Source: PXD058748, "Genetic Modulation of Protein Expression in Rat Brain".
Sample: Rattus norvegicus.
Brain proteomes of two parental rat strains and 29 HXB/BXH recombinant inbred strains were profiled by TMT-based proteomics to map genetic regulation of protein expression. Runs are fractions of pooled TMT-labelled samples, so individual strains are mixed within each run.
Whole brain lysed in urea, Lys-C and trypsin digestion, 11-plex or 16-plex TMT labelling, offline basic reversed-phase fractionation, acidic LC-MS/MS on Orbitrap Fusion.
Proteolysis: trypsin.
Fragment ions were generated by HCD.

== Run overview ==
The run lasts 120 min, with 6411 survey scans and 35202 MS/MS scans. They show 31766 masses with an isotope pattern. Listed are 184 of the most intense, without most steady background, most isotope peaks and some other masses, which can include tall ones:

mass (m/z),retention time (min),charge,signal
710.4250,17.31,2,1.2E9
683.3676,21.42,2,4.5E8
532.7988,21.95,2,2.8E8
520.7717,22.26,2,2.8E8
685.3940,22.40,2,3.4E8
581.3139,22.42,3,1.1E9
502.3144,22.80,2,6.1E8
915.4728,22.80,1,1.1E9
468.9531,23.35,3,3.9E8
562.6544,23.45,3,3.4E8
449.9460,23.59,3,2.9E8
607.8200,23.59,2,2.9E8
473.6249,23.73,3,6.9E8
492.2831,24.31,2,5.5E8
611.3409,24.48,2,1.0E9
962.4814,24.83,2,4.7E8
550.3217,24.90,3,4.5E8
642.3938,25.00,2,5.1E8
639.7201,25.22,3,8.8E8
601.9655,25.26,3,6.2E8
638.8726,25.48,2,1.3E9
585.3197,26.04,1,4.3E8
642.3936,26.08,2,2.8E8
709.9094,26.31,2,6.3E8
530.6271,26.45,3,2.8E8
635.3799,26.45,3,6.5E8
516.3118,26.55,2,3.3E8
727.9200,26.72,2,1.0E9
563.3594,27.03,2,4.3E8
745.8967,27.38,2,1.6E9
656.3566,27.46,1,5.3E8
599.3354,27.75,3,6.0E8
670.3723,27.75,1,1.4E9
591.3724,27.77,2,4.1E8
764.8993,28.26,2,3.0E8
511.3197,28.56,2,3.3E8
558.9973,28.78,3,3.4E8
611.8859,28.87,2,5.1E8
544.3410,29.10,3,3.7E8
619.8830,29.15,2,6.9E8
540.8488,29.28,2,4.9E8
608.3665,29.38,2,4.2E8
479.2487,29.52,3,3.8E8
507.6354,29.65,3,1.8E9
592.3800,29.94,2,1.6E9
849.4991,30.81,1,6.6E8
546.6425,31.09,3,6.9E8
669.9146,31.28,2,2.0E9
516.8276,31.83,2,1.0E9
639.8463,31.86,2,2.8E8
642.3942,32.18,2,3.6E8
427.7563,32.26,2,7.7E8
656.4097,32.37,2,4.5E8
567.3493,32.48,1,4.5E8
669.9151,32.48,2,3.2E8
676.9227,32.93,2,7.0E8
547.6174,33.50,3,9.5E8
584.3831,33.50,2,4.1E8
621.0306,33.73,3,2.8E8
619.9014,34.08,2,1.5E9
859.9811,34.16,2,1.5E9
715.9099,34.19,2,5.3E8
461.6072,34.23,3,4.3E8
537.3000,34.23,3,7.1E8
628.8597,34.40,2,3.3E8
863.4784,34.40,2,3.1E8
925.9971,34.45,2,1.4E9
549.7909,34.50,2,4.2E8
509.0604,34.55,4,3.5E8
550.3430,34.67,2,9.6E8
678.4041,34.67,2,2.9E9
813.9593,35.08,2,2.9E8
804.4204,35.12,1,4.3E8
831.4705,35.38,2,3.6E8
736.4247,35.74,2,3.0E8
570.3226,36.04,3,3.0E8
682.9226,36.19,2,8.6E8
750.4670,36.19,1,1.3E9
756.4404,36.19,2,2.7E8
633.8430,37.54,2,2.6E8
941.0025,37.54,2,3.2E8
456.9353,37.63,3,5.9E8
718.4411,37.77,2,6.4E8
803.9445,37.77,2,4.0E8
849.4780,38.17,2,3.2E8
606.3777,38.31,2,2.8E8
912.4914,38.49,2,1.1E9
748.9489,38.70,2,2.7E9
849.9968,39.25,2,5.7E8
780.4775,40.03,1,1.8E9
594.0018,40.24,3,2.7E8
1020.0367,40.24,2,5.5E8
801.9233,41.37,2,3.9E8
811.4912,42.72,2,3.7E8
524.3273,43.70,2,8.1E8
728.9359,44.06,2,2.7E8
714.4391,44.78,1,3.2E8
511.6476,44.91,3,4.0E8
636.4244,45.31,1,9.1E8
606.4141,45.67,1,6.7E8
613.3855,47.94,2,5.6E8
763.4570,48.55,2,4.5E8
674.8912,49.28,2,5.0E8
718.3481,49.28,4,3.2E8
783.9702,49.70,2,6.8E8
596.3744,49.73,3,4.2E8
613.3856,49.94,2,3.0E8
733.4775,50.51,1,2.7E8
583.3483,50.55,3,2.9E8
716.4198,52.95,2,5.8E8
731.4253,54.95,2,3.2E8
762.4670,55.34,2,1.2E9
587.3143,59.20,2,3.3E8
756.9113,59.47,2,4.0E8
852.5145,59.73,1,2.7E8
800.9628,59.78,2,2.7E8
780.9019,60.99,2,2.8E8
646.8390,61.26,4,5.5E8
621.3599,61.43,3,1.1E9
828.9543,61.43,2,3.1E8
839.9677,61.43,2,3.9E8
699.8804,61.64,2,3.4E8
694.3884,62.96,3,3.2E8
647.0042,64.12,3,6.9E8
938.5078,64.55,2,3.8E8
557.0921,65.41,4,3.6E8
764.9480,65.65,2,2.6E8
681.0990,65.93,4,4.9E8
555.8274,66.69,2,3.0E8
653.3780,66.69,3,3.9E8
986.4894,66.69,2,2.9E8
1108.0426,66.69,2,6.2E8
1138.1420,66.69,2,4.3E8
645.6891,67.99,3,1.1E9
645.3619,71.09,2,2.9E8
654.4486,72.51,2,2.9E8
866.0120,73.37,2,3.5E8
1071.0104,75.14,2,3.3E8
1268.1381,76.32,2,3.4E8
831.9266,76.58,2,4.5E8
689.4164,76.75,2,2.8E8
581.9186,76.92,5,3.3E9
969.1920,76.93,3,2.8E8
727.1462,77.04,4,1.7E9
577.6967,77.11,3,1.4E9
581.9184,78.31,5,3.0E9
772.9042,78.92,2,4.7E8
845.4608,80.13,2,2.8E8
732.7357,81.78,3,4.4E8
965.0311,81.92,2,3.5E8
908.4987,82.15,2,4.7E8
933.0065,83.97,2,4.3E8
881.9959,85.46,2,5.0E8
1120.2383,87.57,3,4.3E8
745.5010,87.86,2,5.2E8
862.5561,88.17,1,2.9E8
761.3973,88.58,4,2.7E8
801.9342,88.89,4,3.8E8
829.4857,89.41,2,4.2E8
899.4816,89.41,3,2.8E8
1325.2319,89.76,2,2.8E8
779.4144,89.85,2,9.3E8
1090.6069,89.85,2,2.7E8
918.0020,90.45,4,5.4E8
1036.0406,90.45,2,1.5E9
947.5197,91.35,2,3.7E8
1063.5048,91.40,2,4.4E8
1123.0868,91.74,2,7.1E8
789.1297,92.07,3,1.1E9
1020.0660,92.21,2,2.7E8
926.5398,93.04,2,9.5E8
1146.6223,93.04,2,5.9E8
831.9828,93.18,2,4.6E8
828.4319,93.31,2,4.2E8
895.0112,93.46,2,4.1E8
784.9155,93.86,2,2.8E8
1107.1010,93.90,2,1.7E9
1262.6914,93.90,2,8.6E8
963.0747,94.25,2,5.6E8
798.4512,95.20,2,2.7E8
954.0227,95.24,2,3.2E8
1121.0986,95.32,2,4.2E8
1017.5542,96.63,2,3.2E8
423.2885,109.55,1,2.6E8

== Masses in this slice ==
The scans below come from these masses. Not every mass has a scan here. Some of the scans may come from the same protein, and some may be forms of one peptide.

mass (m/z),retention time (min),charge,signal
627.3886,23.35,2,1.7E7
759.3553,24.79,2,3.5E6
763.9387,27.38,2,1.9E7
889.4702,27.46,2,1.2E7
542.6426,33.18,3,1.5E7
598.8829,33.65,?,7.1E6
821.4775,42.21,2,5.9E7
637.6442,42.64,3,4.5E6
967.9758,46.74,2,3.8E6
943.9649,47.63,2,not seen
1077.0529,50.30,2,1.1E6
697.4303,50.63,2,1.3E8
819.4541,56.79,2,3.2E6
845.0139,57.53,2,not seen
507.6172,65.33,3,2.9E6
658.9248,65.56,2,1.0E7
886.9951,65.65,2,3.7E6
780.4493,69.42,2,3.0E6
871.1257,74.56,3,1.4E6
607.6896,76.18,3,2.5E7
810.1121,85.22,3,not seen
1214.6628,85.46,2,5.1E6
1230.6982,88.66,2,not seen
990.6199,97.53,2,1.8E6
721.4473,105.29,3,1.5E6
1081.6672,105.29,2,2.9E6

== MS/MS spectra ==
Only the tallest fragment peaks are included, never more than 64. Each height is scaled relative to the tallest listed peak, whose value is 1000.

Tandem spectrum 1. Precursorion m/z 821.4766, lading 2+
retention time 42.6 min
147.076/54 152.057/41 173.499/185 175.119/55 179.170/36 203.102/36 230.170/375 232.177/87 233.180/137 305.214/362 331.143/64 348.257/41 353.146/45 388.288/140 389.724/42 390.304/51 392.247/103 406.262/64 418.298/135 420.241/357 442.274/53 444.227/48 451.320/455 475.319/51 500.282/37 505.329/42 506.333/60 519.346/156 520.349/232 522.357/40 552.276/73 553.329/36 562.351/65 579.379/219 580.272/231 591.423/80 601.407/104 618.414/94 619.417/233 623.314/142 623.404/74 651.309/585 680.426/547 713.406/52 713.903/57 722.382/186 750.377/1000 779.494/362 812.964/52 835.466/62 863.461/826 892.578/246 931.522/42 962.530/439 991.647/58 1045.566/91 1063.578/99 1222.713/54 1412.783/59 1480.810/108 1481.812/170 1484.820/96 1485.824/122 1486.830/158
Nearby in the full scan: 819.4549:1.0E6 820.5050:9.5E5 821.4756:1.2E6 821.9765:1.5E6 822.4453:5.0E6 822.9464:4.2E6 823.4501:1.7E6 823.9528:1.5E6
Annotation: tag ion 305.214, internal C(+57.02)AV 331.143, a1 392.247, b1 420.241, internal C(+57.02)AVI 444.227, y1 451.320, a2 552.276, y2-NH3 562.351, y2 579.379, b2 580.272, a3 623.314, b3 651.309, y3 680.426, a4 722.382, b4 750.377, y4 779.494, precursor-NH3(2+) 812.964, a5 835.466, b5 863.461, y5 892.578, b6 962.530, y6 991.647, b7-H2O 1045.566, b7 1063.578, y8 1222.713
Matches: {"(+304.21)-DC(+57.02)AVIVTQK(+304.21)": "99%"}

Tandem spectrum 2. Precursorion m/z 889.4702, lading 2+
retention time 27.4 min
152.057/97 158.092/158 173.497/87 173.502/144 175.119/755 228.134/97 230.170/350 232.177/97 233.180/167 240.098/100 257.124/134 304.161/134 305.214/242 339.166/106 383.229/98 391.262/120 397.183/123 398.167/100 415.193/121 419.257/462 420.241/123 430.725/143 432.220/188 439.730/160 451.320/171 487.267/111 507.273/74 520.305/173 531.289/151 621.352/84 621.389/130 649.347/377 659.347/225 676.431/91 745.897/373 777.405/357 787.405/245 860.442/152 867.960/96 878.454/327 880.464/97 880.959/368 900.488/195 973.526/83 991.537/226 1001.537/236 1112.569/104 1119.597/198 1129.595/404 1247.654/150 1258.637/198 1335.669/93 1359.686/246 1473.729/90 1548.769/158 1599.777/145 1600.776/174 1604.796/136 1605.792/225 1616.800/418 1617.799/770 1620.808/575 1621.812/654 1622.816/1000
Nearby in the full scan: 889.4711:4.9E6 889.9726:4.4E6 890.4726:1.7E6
Annotation: y1-NH3 158.092, y1 175.119, internal QV 228.134, internal QQ 257.124, y2 304.161, tag ion 305.214, a1 391.262, y3-NH3 415.193, b1 419.257, y3 432.220, b2 520.305, y4 531.289, a3 621.352, b3 649.347, y5 659.347, b4 777.405, y6 787.405, b5-H2O 860.442, b5 878.454, precursor-H2O(2+) 880.464, precursor-NH3(2+) 880.959, y7 900.488, b6-H2O 973.526, b6 991.537, y8 1001.537, y9-NH3 1112.569, b7 1119.597, y9 1129.595, b8 1247.654, y10 1258.637, y11 1359.686
Matches: {"(+304.21)-NTEQTLQQVQER": "99%"}

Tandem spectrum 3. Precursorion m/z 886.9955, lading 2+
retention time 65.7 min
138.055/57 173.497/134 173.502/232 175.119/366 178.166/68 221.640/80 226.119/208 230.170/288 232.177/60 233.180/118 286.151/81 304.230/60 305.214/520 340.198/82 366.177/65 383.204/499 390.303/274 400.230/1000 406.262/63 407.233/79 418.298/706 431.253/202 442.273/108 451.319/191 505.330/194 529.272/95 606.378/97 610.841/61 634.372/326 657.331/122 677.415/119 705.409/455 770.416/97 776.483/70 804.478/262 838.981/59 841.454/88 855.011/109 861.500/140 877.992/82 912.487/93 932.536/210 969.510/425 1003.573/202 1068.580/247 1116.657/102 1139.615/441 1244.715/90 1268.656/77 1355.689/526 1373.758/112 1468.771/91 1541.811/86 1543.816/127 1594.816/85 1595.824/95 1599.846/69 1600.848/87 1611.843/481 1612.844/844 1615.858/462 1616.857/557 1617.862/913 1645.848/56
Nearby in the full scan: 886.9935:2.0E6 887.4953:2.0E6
Annotation: y1 175.119, internal PQ 226.119, y2-NH3 286.151, tag ion 305.214, y3-NH3 383.204, a1 390.303, y3 400.230, b1 418.298, b2 505.330, y4 529.272, a3 606.378, b3 634.372, y5 657.331, a4 677.415, b4 705.409, y6 770.416, a5 776.483, b5 804.478, y7 841.454, b6 861.500, precursor-H2O(2+) 877.992, y8 912.487, b7 932.536, y9 969.510, b8 1003.573, y10 1068.580, b9 1116.657, y11 1139.615, b10 1244.715, y12 1268.656, y13 1355.689, b11 1373.758
Matches: {"(+304.21)-LSEAVGAALQEPQR": "99%"}

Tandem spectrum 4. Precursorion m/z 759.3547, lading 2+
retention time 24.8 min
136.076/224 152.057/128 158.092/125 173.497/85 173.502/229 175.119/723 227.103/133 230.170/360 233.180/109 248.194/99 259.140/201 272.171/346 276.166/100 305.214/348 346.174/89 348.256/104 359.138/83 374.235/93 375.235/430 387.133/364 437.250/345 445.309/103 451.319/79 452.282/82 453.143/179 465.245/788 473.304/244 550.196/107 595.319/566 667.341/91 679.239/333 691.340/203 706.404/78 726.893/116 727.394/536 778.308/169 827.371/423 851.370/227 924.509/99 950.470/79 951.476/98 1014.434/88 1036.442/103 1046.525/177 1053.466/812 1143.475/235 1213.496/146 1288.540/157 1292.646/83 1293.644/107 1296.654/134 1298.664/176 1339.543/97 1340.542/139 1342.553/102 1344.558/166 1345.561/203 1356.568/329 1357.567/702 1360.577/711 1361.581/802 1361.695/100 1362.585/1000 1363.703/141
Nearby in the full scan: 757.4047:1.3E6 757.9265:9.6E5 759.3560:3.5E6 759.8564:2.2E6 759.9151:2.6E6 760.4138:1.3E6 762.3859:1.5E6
Annotation: immonium Y 136.076, y1-NH3 158.092, y1 175.119, y2-NH3 259.140, y2 276.166, tag ion 305.214, y3 375.235, internal PEC(+57.02) 387.133, a1 437.250, internal EC(+57.02)Y 453.143, b1 465.245, internal PEC(+57.02)Y 550.196, y5 667.341, internal PEC(+57.02)YE 679.239, b3 691.340, internal PEC(+57.02)YEV 778.308, y6 827.371, b4 851.370, b5 1014.434, y8-NH3 1036.442, y8 1053.466, b6 1143.475
Matches: {"(+304.21)-C(+57.02)PEC(+57.02)YEVTR": "99%"}

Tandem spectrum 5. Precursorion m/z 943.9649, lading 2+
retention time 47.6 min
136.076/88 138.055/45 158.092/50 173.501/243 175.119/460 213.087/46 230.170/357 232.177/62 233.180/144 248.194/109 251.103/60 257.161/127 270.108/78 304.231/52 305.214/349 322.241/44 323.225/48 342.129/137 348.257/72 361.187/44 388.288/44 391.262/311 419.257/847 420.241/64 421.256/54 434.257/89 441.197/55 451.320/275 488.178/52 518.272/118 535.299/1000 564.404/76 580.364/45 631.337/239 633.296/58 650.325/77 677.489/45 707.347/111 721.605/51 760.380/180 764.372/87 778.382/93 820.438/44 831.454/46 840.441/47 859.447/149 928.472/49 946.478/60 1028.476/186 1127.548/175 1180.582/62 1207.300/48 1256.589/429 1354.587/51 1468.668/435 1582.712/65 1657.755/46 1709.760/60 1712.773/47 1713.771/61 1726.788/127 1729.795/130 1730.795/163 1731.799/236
Annotation: immonium Y 136.076, y1-NH3 158.092, y1 175.119, internal PD 213.087, internal SY 251.103, y2-NH3 257.161, tag ion 305.214, internal PDE 342.129, internal NFV 361.187, a1 391.262, b1 419.257, y3 421.256, internal PDEV 441.197, y4-NH3 518.272, y4 535.299, b3 631.337, y5-NH3 633.296, y5 650.325, y6 707.347, b4 760.380, y7 778.382, a5 831.454, b5 859.447, b6-H2O 928.472, b6 946.478, y9 1028.476, y10 1127.548, b8 1180.582, y11 1256.589, y12-NH3 1354.587, y13 1468.668
Matches: {"(+304.21)-NPDEVSYAGDNFVR": "99%"}

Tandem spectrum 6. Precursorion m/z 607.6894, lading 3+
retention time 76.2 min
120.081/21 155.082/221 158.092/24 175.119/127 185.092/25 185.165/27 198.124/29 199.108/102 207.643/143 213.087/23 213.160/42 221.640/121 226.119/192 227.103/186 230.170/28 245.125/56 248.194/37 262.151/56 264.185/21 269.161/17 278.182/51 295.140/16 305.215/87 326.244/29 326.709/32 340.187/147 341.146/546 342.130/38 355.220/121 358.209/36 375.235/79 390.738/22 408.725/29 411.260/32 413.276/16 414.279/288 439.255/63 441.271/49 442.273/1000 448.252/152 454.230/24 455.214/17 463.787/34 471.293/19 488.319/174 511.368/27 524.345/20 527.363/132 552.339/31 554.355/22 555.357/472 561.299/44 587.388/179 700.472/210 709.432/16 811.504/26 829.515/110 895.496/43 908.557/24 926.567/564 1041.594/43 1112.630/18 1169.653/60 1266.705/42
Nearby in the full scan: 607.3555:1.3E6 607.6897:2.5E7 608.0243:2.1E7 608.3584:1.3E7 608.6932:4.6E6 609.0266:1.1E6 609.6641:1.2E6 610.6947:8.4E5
Annotation: internal PG 155.082, y1-NH3 158.092, y1 175.119, internal DP-CO 185.092, internal LV-CO 185.165, internal PE-CO 199.108, internal DP 213.087, internal LV 213.160, b1(2+) 221.640, internal PGA 226.119, internal PE 227.103, y2-NH3 245.125, y2 262.151, b2(2+) 278.182, tag ion 305.215, internal LVL 326.244, b3(2+) 326.709, internal PEL 340.187, internal PGAD 341.146, internal DPE 342.130, b4(2+) 355.220, y3-NH3 358.209, y3 375.235, b5(2+) 390.738, internal VLLS 413.276, a1 414.279, internal PELV 439.255, b1 442.273, b6(2+) 448.252, internal DPEL 455.214, y8(2+) 463.787, y4-NH3 471.293, y4 488.319, a2 527.363, internal PELVL 552.339, b2 555.357, b8(2+) 561.299, y5 587.388, y6 700.472, b4 709.432, y7-H2O 811.504, y7 829.515, b6 895.496, y8-H2O 908.557, y8 926.567, y9 1041.594, y10 1112.630, y11 1169.653, y12 1266.705
Matches: {"(+304.21)-HLPGADPELVLLSR": "99%"}

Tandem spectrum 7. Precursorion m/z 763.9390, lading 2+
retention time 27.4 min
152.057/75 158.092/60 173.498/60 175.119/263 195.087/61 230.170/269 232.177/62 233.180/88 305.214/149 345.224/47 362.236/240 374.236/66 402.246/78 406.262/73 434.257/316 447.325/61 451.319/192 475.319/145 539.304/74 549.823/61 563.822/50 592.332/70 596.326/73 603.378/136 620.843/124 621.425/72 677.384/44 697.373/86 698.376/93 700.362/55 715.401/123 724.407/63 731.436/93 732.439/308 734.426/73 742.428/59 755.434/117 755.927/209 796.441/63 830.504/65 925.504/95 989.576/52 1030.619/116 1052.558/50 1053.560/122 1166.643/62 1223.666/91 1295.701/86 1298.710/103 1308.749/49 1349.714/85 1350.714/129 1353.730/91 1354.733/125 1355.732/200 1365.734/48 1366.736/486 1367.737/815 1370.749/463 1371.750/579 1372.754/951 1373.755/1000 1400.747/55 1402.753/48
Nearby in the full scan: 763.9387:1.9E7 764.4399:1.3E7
Annotation: y1-NH3 158.092, y1 175.119, tag ion 305.214, y3 345.224, b1 362.236, y4 402.246, a2 447.325, b2 475.319, y5 539.304, y6 596.326, b3 603.378, y7 697.373, b4 731.436, y8 796.441, b5 830.504, y10 1052.558
Matches: {"(+304.21)-GLQQVTGHGGLR": "99%"}

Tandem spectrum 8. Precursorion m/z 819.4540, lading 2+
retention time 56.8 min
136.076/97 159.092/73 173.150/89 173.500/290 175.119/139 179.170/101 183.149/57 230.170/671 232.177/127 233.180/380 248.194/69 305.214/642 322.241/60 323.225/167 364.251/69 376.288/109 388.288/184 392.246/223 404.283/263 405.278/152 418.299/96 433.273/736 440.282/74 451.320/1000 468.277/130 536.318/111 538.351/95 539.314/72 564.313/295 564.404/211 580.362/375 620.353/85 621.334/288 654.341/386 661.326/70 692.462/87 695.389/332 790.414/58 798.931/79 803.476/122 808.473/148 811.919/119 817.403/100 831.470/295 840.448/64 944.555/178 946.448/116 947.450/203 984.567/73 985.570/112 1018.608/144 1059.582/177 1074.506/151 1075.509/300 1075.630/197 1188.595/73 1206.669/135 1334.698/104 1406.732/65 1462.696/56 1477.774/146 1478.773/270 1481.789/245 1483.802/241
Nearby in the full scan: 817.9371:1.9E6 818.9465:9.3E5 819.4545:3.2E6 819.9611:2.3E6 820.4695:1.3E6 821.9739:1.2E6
Annotation: immonium Y 136.076, tag ion 305.214, a1 364.251, b1 392.246, y1 451.320, b2 539.314, y2 564.404, b3 654.341, y3 692.462, b4 817.403, b5 946.448, y5 984.567, b6 1074.506
Matches: {"(+304.21)-SFDYEQIK(+304.21)": "99%"}

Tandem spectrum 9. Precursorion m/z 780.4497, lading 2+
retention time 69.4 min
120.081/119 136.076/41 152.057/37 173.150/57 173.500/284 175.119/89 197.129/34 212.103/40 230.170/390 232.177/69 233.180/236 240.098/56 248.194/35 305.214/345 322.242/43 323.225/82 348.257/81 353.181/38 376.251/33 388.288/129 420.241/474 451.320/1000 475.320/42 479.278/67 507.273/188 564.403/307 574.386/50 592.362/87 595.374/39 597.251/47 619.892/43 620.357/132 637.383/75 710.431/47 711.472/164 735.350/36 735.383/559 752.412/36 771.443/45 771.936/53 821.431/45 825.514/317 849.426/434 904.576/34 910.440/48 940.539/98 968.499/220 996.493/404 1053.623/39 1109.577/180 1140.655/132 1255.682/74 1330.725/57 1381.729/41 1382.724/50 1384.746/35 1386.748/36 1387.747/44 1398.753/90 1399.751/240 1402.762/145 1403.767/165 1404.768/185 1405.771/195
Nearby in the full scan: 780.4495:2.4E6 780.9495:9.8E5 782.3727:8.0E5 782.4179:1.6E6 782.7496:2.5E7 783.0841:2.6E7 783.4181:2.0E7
Annotation: immonium F 120.081, tag ion 305.214, b1 420.241, y1 451.320, a2 479.278, b2 507.273, y2 564.403, a3 592.362, b3 620.357, y3 711.472, b4 735.383, precursor-H2O(2+) 771.443, precursor-NH3(2+) 771.936, a5 821.431, y4 825.514, b5 849.426, y5 940.539, a6 968.499, b6 996.493, y6 1053.623, b7 1109.577, y7 1140.655
Matches: {"(+304.21)-DSLDNFIK(+304.21)": "99%"}

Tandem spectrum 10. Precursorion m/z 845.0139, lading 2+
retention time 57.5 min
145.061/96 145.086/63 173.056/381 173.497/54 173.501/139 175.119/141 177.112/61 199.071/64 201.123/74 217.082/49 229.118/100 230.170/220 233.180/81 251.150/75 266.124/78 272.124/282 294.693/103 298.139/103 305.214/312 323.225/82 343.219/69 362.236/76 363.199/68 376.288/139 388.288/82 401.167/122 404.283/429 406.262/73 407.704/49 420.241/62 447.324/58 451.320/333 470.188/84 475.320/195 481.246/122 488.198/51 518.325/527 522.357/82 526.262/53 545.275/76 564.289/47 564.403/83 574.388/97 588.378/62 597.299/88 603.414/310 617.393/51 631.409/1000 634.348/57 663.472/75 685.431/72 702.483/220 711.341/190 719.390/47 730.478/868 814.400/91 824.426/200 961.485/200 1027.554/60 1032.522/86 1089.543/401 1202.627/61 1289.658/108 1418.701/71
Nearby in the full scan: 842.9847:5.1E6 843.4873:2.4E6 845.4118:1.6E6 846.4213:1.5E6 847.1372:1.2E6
Annotation: tag ion 305.214, b5(2+) 407.704, b1 420.241, y1 451.320, y2 564.403, y3 663.472, b5 814.400
Matches: {"(+304.21)-DDAAHLVVLK(+304.21)": "90%"}

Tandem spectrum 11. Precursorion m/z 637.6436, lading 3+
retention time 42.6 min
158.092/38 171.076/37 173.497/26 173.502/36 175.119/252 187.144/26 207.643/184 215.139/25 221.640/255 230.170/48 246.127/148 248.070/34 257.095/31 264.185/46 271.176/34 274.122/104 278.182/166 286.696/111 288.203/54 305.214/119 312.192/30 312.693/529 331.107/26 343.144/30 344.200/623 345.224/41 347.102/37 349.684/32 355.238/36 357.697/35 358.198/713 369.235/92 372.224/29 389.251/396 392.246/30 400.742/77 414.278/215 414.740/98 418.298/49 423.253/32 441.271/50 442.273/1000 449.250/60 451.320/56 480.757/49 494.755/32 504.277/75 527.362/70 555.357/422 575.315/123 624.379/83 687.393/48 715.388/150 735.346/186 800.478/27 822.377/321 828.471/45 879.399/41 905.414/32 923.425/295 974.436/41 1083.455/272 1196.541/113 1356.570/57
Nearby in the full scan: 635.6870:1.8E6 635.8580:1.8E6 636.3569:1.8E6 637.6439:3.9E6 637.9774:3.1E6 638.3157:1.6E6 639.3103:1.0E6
Annotation: y1-NH3 158.092, y1 175.119, internal TL-CO 187.144, internal TL 215.139, b1(2+) 221.640, internal LC(+57.02)-CO 246.127, internal SC(+57.02) 248.070, y2-NH3 271.176, internal LC(+57.02) 274.122, b2(2+) 278.182, y2 288.203, tag ion 305.214, internal C(+57.02)AD 347.102, b3(2+) 358.198, y3-NH3 372.224, y3 389.251, a1 414.278, b4(2+) 414.740, b1 442.273, b5(2+) 494.755, y4 504.277, a2 527.362, b2 555.357, y5 575.315, a3 687.393, b3 715.388, y6 735.346, a4 800.478, y7 822.377, b4 828.471, y8-H2O 905.414, y8 923.425, y9 1083.455, y10 1196.541, y11 1356.570
Matches: {"(+304.21)-HLC(+57.02)LC(+57.02)TSC(+57.02)ADTLR": "99%"}

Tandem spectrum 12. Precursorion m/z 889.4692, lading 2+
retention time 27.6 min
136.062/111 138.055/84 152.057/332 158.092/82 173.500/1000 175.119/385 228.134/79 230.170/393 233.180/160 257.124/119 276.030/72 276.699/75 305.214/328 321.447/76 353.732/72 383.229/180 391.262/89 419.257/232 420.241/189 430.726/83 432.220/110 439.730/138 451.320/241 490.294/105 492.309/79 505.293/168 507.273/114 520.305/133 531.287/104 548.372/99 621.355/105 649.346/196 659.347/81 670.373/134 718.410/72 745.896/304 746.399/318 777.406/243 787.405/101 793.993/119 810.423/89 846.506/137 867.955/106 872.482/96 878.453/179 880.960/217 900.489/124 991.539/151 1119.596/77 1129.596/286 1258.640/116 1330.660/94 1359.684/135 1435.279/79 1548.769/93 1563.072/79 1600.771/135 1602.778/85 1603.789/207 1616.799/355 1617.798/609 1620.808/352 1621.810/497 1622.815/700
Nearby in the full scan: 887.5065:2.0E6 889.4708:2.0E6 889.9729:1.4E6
The same precursor as scan 2 and at about the same time. Shared peaks include scan 2's y3, y4, y5, y6, y7, y9, y10 and y11.
Annotation: y1-NH3 158.092, y1 175.119, tag ion 305.214, a1 391.262, b1 419.257, y3 432.220, a2 492.309, b2 520.305, y4 531.287, a3 621.355, b3 649.346, y5 659.347, b4 777.406, y6 787.405, b5 878.453, precursor-NH3(2+) 880.960, y7 900.489, b6 991.539, b7 1119.596, y9 1129.596, y10 1258.640, y11 1359.684
Matches: {"(+304.21)-NTEQTLQQVQER": "99%"}

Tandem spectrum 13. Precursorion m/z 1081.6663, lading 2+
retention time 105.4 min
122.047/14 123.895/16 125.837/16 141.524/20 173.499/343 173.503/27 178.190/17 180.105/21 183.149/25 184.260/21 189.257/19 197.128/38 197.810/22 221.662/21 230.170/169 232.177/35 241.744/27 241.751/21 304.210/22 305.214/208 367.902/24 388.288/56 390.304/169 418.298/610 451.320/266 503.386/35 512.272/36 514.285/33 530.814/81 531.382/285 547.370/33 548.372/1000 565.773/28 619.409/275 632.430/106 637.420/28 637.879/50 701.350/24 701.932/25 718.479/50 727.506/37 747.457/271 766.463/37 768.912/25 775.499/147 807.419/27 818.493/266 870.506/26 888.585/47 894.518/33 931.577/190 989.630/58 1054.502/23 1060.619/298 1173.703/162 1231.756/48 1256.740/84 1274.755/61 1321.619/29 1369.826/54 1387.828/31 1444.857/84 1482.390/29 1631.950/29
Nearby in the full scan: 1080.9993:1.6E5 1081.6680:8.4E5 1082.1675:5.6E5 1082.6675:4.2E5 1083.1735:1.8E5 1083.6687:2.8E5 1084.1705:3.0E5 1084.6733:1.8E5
Annotation: tag ion 305.214, a1 390.304, b1 418.298, y1 451.320, a2 503.386, b2 531.382, y2 548.372, y3 619.409, b3 632.430, y4 718.479, b4 747.457, y5 775.499, b5 818.493, y6 888.585, b6 931.577, y7 989.630, b7 1060.619, b8 1173.703, y9 1231.756, b9-H2O 1256.740, b9 1274.755, b10-H2O 1369.826, b10 1387.828, b11 1444.857, y13 1631.950
Matches: {"(+304.21)-LLTDALELTLGVAPK(+304.21)": "99%"}

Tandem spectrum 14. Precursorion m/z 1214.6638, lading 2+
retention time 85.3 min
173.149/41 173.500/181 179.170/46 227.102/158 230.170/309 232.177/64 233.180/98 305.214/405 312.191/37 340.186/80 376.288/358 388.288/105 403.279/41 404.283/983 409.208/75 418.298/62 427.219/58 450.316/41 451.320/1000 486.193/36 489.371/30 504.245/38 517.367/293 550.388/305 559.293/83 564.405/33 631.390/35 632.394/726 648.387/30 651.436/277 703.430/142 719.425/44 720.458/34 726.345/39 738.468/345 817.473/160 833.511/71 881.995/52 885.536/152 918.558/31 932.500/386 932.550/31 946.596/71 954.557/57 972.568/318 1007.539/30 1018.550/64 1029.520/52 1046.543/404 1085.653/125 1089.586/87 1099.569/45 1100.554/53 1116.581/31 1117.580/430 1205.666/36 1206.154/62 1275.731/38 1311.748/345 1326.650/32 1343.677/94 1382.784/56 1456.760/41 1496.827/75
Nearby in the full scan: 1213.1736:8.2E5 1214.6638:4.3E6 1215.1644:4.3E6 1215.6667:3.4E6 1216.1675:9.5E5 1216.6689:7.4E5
Annotation: internal PE 227.102, tag ion 305.214, internal PEI 340.186, a1 376.288, b1 404.283, internal PEIS 427.219, y1 451.320, a2 489.371, b2 517.367, y2 550.388, b3 632.394, y3 651.436, b4 703.430, y4-H2O 720.458, y4 738.468, b5 817.473, y5 885.536, b6 932.500, y6-H2O 954.557, y6 972.568, a7 1018.550, b7-NH3 1029.520, b7 1046.543, y7 1085.653, a8 1089.586, b8-H2O 1099.569, b8-NH3 1100.554, b8 1117.580, precursor-H2O(2+) 1205.666, precursor-NH3(2+) 1206.154, y9 1311.748, b10-NH3 1326.650, b10 1343.677, y10 1382.784, b11 1456.760, y11 1496.827
Matches: {"(+304.21)-VLDANDNAPEISFSTVK(+304.21)": "99%"}

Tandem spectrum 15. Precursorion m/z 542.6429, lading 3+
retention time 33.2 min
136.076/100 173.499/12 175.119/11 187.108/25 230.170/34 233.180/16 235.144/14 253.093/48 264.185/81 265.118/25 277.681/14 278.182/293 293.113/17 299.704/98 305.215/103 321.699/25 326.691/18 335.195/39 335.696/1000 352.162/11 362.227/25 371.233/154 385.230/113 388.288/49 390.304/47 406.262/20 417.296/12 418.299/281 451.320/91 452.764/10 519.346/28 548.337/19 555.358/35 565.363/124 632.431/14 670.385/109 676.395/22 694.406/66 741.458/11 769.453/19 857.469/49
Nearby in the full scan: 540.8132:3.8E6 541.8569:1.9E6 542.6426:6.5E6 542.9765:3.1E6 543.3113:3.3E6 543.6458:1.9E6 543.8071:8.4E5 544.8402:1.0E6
Annotation: immonium Y 136.076, internal HD 253.093, internal YE-CO 265.118, b2(2+) 278.182, internal YE 293.113, tag ion 305.215, b3-H2O(2+) 326.691, b3(2+) 335.696, internal HDV 352.162, b4(2+) 385.230, a1 390.304, b1 418.299, y1 451.320, y2-NH3 548.337, b2 555.358, y2 565.363, b3 670.385, y3-H2O 676.395, y3 694.406, a4 741.458, b4 769.453, y4 857.469
Matches: {"(+304.21)-LHDVYENK(+304.21)": "99%"}

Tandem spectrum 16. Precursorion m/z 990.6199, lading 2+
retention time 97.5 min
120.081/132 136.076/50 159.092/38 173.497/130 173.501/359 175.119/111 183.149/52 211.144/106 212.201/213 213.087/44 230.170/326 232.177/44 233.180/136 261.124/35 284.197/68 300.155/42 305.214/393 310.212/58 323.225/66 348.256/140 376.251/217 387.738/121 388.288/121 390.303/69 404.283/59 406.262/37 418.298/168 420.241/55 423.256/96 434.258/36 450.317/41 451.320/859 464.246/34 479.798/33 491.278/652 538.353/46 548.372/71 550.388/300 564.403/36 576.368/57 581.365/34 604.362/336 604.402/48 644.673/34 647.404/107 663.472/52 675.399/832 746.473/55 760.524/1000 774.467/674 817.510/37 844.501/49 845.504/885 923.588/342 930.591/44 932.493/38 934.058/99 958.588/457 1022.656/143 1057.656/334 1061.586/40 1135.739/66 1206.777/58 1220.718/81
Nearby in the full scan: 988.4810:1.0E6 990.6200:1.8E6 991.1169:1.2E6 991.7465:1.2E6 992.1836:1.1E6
Annotation: immonium Y 136.076, internal PL-CO 183.149, internal PL 211.144, internal YP 261.124, internal LAV 284.197, internal DLA 300.155, tag ion 305.214, internal PLV 310.212, a1 348.256, b1 376.251, y1 451.320, b2 491.278, y2 550.388, a3 576.368, b3 604.362, a4 647.404, y3 663.472, b4 675.399, a5 746.473, y4 760.524, b5 774.467, a6 817.510, b6 845.504, y5 923.588, a7 930.591, b7 958.588, y6 1022.656, b8 1057.656, y7 1135.739, y8 1206.777, b9 1220.718
Matches: {"(+304.21)-ADLAVAIVYPLVK(+304.21)": "99%"}

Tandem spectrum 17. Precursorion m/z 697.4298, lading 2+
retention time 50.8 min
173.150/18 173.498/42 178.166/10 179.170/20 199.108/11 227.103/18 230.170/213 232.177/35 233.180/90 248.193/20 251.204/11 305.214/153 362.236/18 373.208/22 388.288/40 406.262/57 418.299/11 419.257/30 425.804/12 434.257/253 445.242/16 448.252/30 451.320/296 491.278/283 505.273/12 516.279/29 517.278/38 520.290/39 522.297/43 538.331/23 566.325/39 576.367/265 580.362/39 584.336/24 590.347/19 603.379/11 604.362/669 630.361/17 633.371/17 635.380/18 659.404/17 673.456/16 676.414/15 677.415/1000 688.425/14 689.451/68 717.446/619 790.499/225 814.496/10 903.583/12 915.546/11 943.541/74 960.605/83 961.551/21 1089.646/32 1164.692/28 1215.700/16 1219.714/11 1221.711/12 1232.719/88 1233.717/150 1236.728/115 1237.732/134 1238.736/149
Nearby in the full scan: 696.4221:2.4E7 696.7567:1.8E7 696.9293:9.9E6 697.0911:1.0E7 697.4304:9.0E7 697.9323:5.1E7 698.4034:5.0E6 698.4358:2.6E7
Annotation: internal PE-CO 199.108, internal PE 227.103, tag ion 305.214, a1 406.262, b1 434.257, y1 451.320, b2 491.278, a3 576.367, y2 580.362, b3 604.362, y3-H2O 659.404, y3 677.415, precursor-H2O(2+) 688.425, a4 689.451, b4 717.446, y4 790.499, b5 814.496, y5 903.583, a6 915.546, b6 943.541, y6 960.605
Matches: {"(+304.21)-EGILPEK(+304.21)": "99%"}

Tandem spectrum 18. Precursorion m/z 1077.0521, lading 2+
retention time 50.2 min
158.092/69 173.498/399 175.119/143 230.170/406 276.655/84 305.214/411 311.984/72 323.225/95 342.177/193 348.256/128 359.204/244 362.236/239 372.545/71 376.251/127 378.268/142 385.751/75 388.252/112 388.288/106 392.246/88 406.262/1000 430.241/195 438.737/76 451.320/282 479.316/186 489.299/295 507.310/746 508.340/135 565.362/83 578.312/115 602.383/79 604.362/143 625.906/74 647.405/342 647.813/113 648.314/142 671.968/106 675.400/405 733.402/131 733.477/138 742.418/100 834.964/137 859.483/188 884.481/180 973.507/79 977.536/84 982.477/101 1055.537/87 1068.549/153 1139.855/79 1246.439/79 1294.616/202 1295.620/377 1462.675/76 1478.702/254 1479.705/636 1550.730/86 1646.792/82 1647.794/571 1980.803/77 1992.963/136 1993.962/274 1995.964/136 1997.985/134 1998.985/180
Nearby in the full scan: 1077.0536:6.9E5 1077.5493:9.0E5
Annotation: y1-NH3 158.092, y1 175.119, tag ion 305.214, y3-NH3 342.177, y3 359.204, a1 378.268, b1 406.262, y4 430.241, a2 479.316, b2-H2O 489.299, b2 507.310, b3 604.362, a4 647.405, y13(2+) 647.813, y13(2+)+i 648.314, b4 675.400, b6 859.483, y9 982.477, y13 1294.616, y15 1478.702, y17 1646.792
Matches: {"(+304.21)-TTPAPSPGSANGSFFAPSR": "99%"}

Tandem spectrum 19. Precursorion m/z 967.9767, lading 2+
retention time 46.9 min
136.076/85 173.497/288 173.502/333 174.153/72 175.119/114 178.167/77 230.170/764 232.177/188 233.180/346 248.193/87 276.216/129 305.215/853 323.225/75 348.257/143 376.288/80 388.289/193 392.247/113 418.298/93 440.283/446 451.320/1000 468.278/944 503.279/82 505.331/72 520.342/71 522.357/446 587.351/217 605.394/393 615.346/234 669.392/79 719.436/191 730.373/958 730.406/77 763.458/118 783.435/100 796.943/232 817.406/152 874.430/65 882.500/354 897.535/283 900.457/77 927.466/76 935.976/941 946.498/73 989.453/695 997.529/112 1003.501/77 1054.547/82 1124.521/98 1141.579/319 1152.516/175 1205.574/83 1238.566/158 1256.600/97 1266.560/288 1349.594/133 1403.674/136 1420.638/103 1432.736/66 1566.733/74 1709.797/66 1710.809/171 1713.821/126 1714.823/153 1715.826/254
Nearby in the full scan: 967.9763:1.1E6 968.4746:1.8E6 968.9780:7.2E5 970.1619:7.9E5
Annotation: immonium Y 136.076, tag ion 305.215, a1 440.283, y1 451.320, b1 468.278, y2-NH3 505.331, y2 522.357, a2 587.351, y3-CH4SO 605.394, b2 615.346, y3 669.392, y4-CH4SO 719.436, b3 730.373, y4 783.435, b4 817.406, b5 874.430, y5-CH4SO 882.500, precursor-CH4SO(2+) 935.976, y5 946.498, b6 989.453, y6-CH4SO 997.529, y7-CH4SO 1054.547, a7 1124.521, y8-CH4SO 1141.579, b7 1152.516, y8 1205.574, a8 1238.566, y9-CH4SO 1256.600, b8 1266.560, b9-CH4SO 1349.594, y10-CH4SO 1403.674, b10-CH4SO 1420.638
Matches: {"(+304.21)-YFDSGDYNM(+15.99)AK(+304.21)": "99%"}

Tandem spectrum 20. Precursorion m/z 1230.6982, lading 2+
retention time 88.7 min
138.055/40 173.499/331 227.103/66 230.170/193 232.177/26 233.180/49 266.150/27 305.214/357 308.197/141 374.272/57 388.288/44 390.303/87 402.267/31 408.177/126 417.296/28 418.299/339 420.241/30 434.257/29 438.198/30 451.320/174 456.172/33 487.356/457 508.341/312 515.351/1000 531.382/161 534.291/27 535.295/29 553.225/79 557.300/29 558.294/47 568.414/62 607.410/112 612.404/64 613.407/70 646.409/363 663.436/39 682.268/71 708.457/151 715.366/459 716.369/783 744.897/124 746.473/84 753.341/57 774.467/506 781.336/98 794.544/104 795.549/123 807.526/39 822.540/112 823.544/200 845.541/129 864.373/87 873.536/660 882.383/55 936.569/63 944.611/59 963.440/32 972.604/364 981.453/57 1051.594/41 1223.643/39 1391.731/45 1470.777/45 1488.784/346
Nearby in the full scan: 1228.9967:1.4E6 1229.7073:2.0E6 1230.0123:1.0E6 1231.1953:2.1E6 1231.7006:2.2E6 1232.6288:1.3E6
Annotation: internal PPA 266.150, tag ion 305.214, a1 390.303, b1 418.299, internal PPAGD 438.198, y1 451.320, internal PAGDD 456.172, y2 508.341, b2 531.382, internal PPAGDD 553.225, y3 607.410, b3 646.409, y4 708.457, y12(2+) 744.897, a4 746.473, b4 774.467, y5 807.526, a5 845.541, b5 873.536, y6 936.569, a6 944.611, b6 972.604, y7 1051.594, y9 1223.643, y11 1391.731, y12-H2O 1470.777, y12 1488.784
Matches: {"(+304.21)-LLDQVVPPAGDDEVTVGK(+304.21)": "99%"}

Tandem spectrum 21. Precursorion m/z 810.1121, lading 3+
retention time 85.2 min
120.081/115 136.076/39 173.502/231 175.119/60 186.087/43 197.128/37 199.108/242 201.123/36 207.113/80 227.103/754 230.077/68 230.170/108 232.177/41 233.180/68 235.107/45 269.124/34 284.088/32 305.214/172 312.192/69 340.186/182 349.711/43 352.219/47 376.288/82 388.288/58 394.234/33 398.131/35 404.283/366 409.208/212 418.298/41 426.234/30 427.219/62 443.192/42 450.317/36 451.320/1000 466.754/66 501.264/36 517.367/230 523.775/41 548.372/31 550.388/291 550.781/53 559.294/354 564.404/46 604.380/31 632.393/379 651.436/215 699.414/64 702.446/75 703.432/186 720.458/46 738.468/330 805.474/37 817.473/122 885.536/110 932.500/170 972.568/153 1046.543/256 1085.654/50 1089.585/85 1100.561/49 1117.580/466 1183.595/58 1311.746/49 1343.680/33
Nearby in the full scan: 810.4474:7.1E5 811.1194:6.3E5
Same neutral mass as scan 14, at another charge and at about the same time. The peaks in common include scan 14's y1, y2, y3, y4, y5, y6, y7 and y9.
Annotation: immonium F 120.081, internal AN 186.087, internal PE-CO 199.108, internal IS 201.123, internal SF-CO 207.113, internal PE 227.103, internal ND 230.077, internal SF 235.107, tag ion 305.214, internal PEI 340.186, a1 376.288, b1 404.283, internal PEIS 427.219, y1 451.320, b2 517.367, y2 550.388, b3 632.393, y3 651.436, b4 703.432, y4-H2O 720.458, y4 738.468, b5 817.473, y5 885.536, b6 932.500, y6 972.568, b7 1046.543, y7 1085.654, a8 1089.585, b8-NH3 1100.561, b8 1117.580, y9 1311.746, b10 1343.680
Matches: {"(+304.21)-VLDANDNAPEISFSTVK(+304.21)": "99%"}

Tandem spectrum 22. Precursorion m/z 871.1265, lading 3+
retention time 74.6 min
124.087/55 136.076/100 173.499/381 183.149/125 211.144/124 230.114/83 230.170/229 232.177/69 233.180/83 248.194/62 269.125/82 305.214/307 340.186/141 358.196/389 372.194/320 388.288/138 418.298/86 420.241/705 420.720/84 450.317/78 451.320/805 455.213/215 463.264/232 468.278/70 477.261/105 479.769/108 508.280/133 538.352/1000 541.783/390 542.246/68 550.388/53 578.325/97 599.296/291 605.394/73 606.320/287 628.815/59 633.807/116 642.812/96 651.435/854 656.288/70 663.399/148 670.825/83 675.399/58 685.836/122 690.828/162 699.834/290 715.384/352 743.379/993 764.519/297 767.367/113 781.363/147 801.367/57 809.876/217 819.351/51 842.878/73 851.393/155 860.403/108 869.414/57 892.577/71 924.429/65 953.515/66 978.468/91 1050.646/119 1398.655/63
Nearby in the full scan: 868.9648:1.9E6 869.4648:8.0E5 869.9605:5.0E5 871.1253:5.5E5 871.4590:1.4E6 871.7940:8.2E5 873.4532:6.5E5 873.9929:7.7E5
Annotation: immonium Y 136.076, internal PL-CO 183.149, internal PL 211.144, internal TQ 230.114, tag ion 305.214, internal PLE 340.186, b3(2+) 372.194, b1 420.241, b4(2+) 420.720, y1 451.320, internal PLED 455.213, b5(2+) 477.261, y2 538.352, b6(2+) 541.783, internal PLEDS 542.246, a2 578.325, b7(2+) 599.296, b2 606.320, b8-H2O(2+) 633.807, b8(2+) 642.812, y3 651.435, internal PLEDSN 656.288, b9-H2O(2+) 690.828, b9(2+) 699.834, a3 715.384, b3 743.379, y4 764.519, b10(2+) 781.363, b11-NH3(2+) 801.367, b11(2+) 809.876, b12-H2O(2+) 851.393, b12(2+) 860.403, y5 892.577, b13(2+) 924.429, b5 953.515, y7 1050.646, b9 1398.655
Matches: {"(+304.21)-DWHPLEDSNYGTQIISK(+304.21)": "99%"}

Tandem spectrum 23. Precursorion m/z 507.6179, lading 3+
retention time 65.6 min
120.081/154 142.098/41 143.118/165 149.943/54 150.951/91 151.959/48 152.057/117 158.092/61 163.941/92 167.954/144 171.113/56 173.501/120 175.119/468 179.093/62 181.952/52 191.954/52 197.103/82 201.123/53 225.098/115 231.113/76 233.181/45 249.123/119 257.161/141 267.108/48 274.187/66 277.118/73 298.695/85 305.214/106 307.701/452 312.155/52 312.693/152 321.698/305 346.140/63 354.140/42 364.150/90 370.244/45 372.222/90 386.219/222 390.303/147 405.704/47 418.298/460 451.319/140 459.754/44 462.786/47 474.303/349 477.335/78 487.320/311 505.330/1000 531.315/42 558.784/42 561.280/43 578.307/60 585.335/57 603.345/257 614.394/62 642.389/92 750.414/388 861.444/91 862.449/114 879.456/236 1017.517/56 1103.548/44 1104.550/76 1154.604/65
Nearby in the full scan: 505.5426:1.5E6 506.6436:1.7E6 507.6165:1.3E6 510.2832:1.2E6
Annotation: immonium F 120.081, y1-NH3 158.092, y1 175.119, internal SH-CO 197.103, internal SL 201.123, internal SH 225.098, internal EF-CO 249.123, y2-NH3 257.161, internal HE 267.108, y2 274.187, internal EF 277.118, tag ion 305.214, b3-H2O(2+) 312.693, b3(2+) 321.698, internal FES-H2O 346.140, internal SHE 354.140, internal FES 364.150, y3-NH3 370.244, b4(2+) 386.219, a1 390.303, b1 418.298, b5(2+) 459.754, y4 474.303, a2 477.335, b2-H2O 487.320, b2 505.330, b7-H2O(2+) 558.784, y5-H2O 585.335, y5 603.345, a3 614.394, b3 642.389, y6 750.414, y7-H2O 861.444, y7 879.456, y9 1103.548
Matches: {"(+304.21)-LSHEFESLVR": "99%"}

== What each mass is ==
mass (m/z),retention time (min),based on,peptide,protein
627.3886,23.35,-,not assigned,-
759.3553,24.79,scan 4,(+304.21)-C(+57.02)PEC(+57.02)YEVTR,Dlg3
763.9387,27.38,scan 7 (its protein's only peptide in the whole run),(+304.21)-GLQQVTGHGGLR,Ndufa12 (rests on one peptide)
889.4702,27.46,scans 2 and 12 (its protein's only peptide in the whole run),(+304.21)-NTEQTLQQVQER,Lamb2 (rests on one peptide)
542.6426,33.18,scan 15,(+304.21)-LHDVYENK(+304.21),Brsk2 (or a close relative)
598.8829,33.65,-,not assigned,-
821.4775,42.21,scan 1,(+304.21)-DC(+57.02)AVIVTQK(+304.21),Psma6
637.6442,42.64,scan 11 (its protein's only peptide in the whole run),(+304.21)-HLC(+57.02)LC(+57.02)TSC(+57.02)ADTLR,Mgrn1 (rests on one peptide)
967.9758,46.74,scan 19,(+304.21)-YFDSGDYNM(+15.99)AK(+304.21),Ensa (or a close relative)
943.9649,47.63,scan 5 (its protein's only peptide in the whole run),(+304.21)-NPDEVSYAGDNFVR,Slu7 (rests on one peptide)
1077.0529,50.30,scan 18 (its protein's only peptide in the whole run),(+304.21)-TTPAPSPGSANGSFFAPSR,Mid1ip1 (rests on one peptide)
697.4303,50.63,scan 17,(+304.21)-EGILPEK(+304.21),Ensa
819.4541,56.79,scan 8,(+304.21)-SFDYEQIK(+304.21),Pcdh10
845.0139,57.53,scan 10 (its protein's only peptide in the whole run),(+304.21)-DDAAHLVVLK(+304.21),Ccm2 (rests on one peptide)
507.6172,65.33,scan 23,(+304.21)-LSHEFESLVR,Ddc
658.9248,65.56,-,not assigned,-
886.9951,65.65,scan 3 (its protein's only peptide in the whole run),(+304.21)-LSEAVGAALQEPQR,Slc18a3 (rests on one peptide)
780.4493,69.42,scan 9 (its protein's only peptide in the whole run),(+304.21)-DSLDNFIK(+304.21),Dzip3 (rests on one peptide)
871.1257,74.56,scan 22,(+304.21)-DWHPLEDSNYGTQIISK(+304.21),Tfip11
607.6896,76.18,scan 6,(+304.21)-HLPGADPELVLLSR,Selenom
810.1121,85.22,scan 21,(+304.21)-VLDANDNAPEISFSTVK(+304.21),Pcdh10
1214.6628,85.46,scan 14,(+304.21)-VLDANDNAPEISFSTVK(+304.21),Pcdh10
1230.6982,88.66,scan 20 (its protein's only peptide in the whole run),(+304.21)-LLDQVVPPAGDDEVTVGK(+304.21),Cacna1c (or a close relative) (rests on one peptide)
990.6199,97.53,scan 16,(+304.21)-ADLAVAIVYPLVK(+304.21),Tfip11
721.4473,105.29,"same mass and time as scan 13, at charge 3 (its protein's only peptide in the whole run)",(+304.21)-LLTDALELTLGVAPK(+304.21),Ric8a (rests on one peptide)
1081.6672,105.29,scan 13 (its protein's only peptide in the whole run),(+304.21)-LLTDALELTLGVAPK(+304.21),Ric8a (rests on one peptide)

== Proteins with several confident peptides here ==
- Scans 8, 14 and 21: 2 peptides of Protocadherin 10 (Pcdh10, D3ZRX7). These scans cover residues 348-364 and 530-537 of its 1088 residues.
- Scans 16 and 22: 2 peptides of Tuftelin-interacting protein 11 (Tfip11, Q5U2Y6). These scans cover residues 421-433 and 438-454 of its 837 residues.
- Scans 17 and 19: 2 peptides of Alpha-endosulfine (Ensa, P60841). These scans cover residues 25-31 and 64-74 of its 121 residues. 1 of the peptides could also come from a close relative.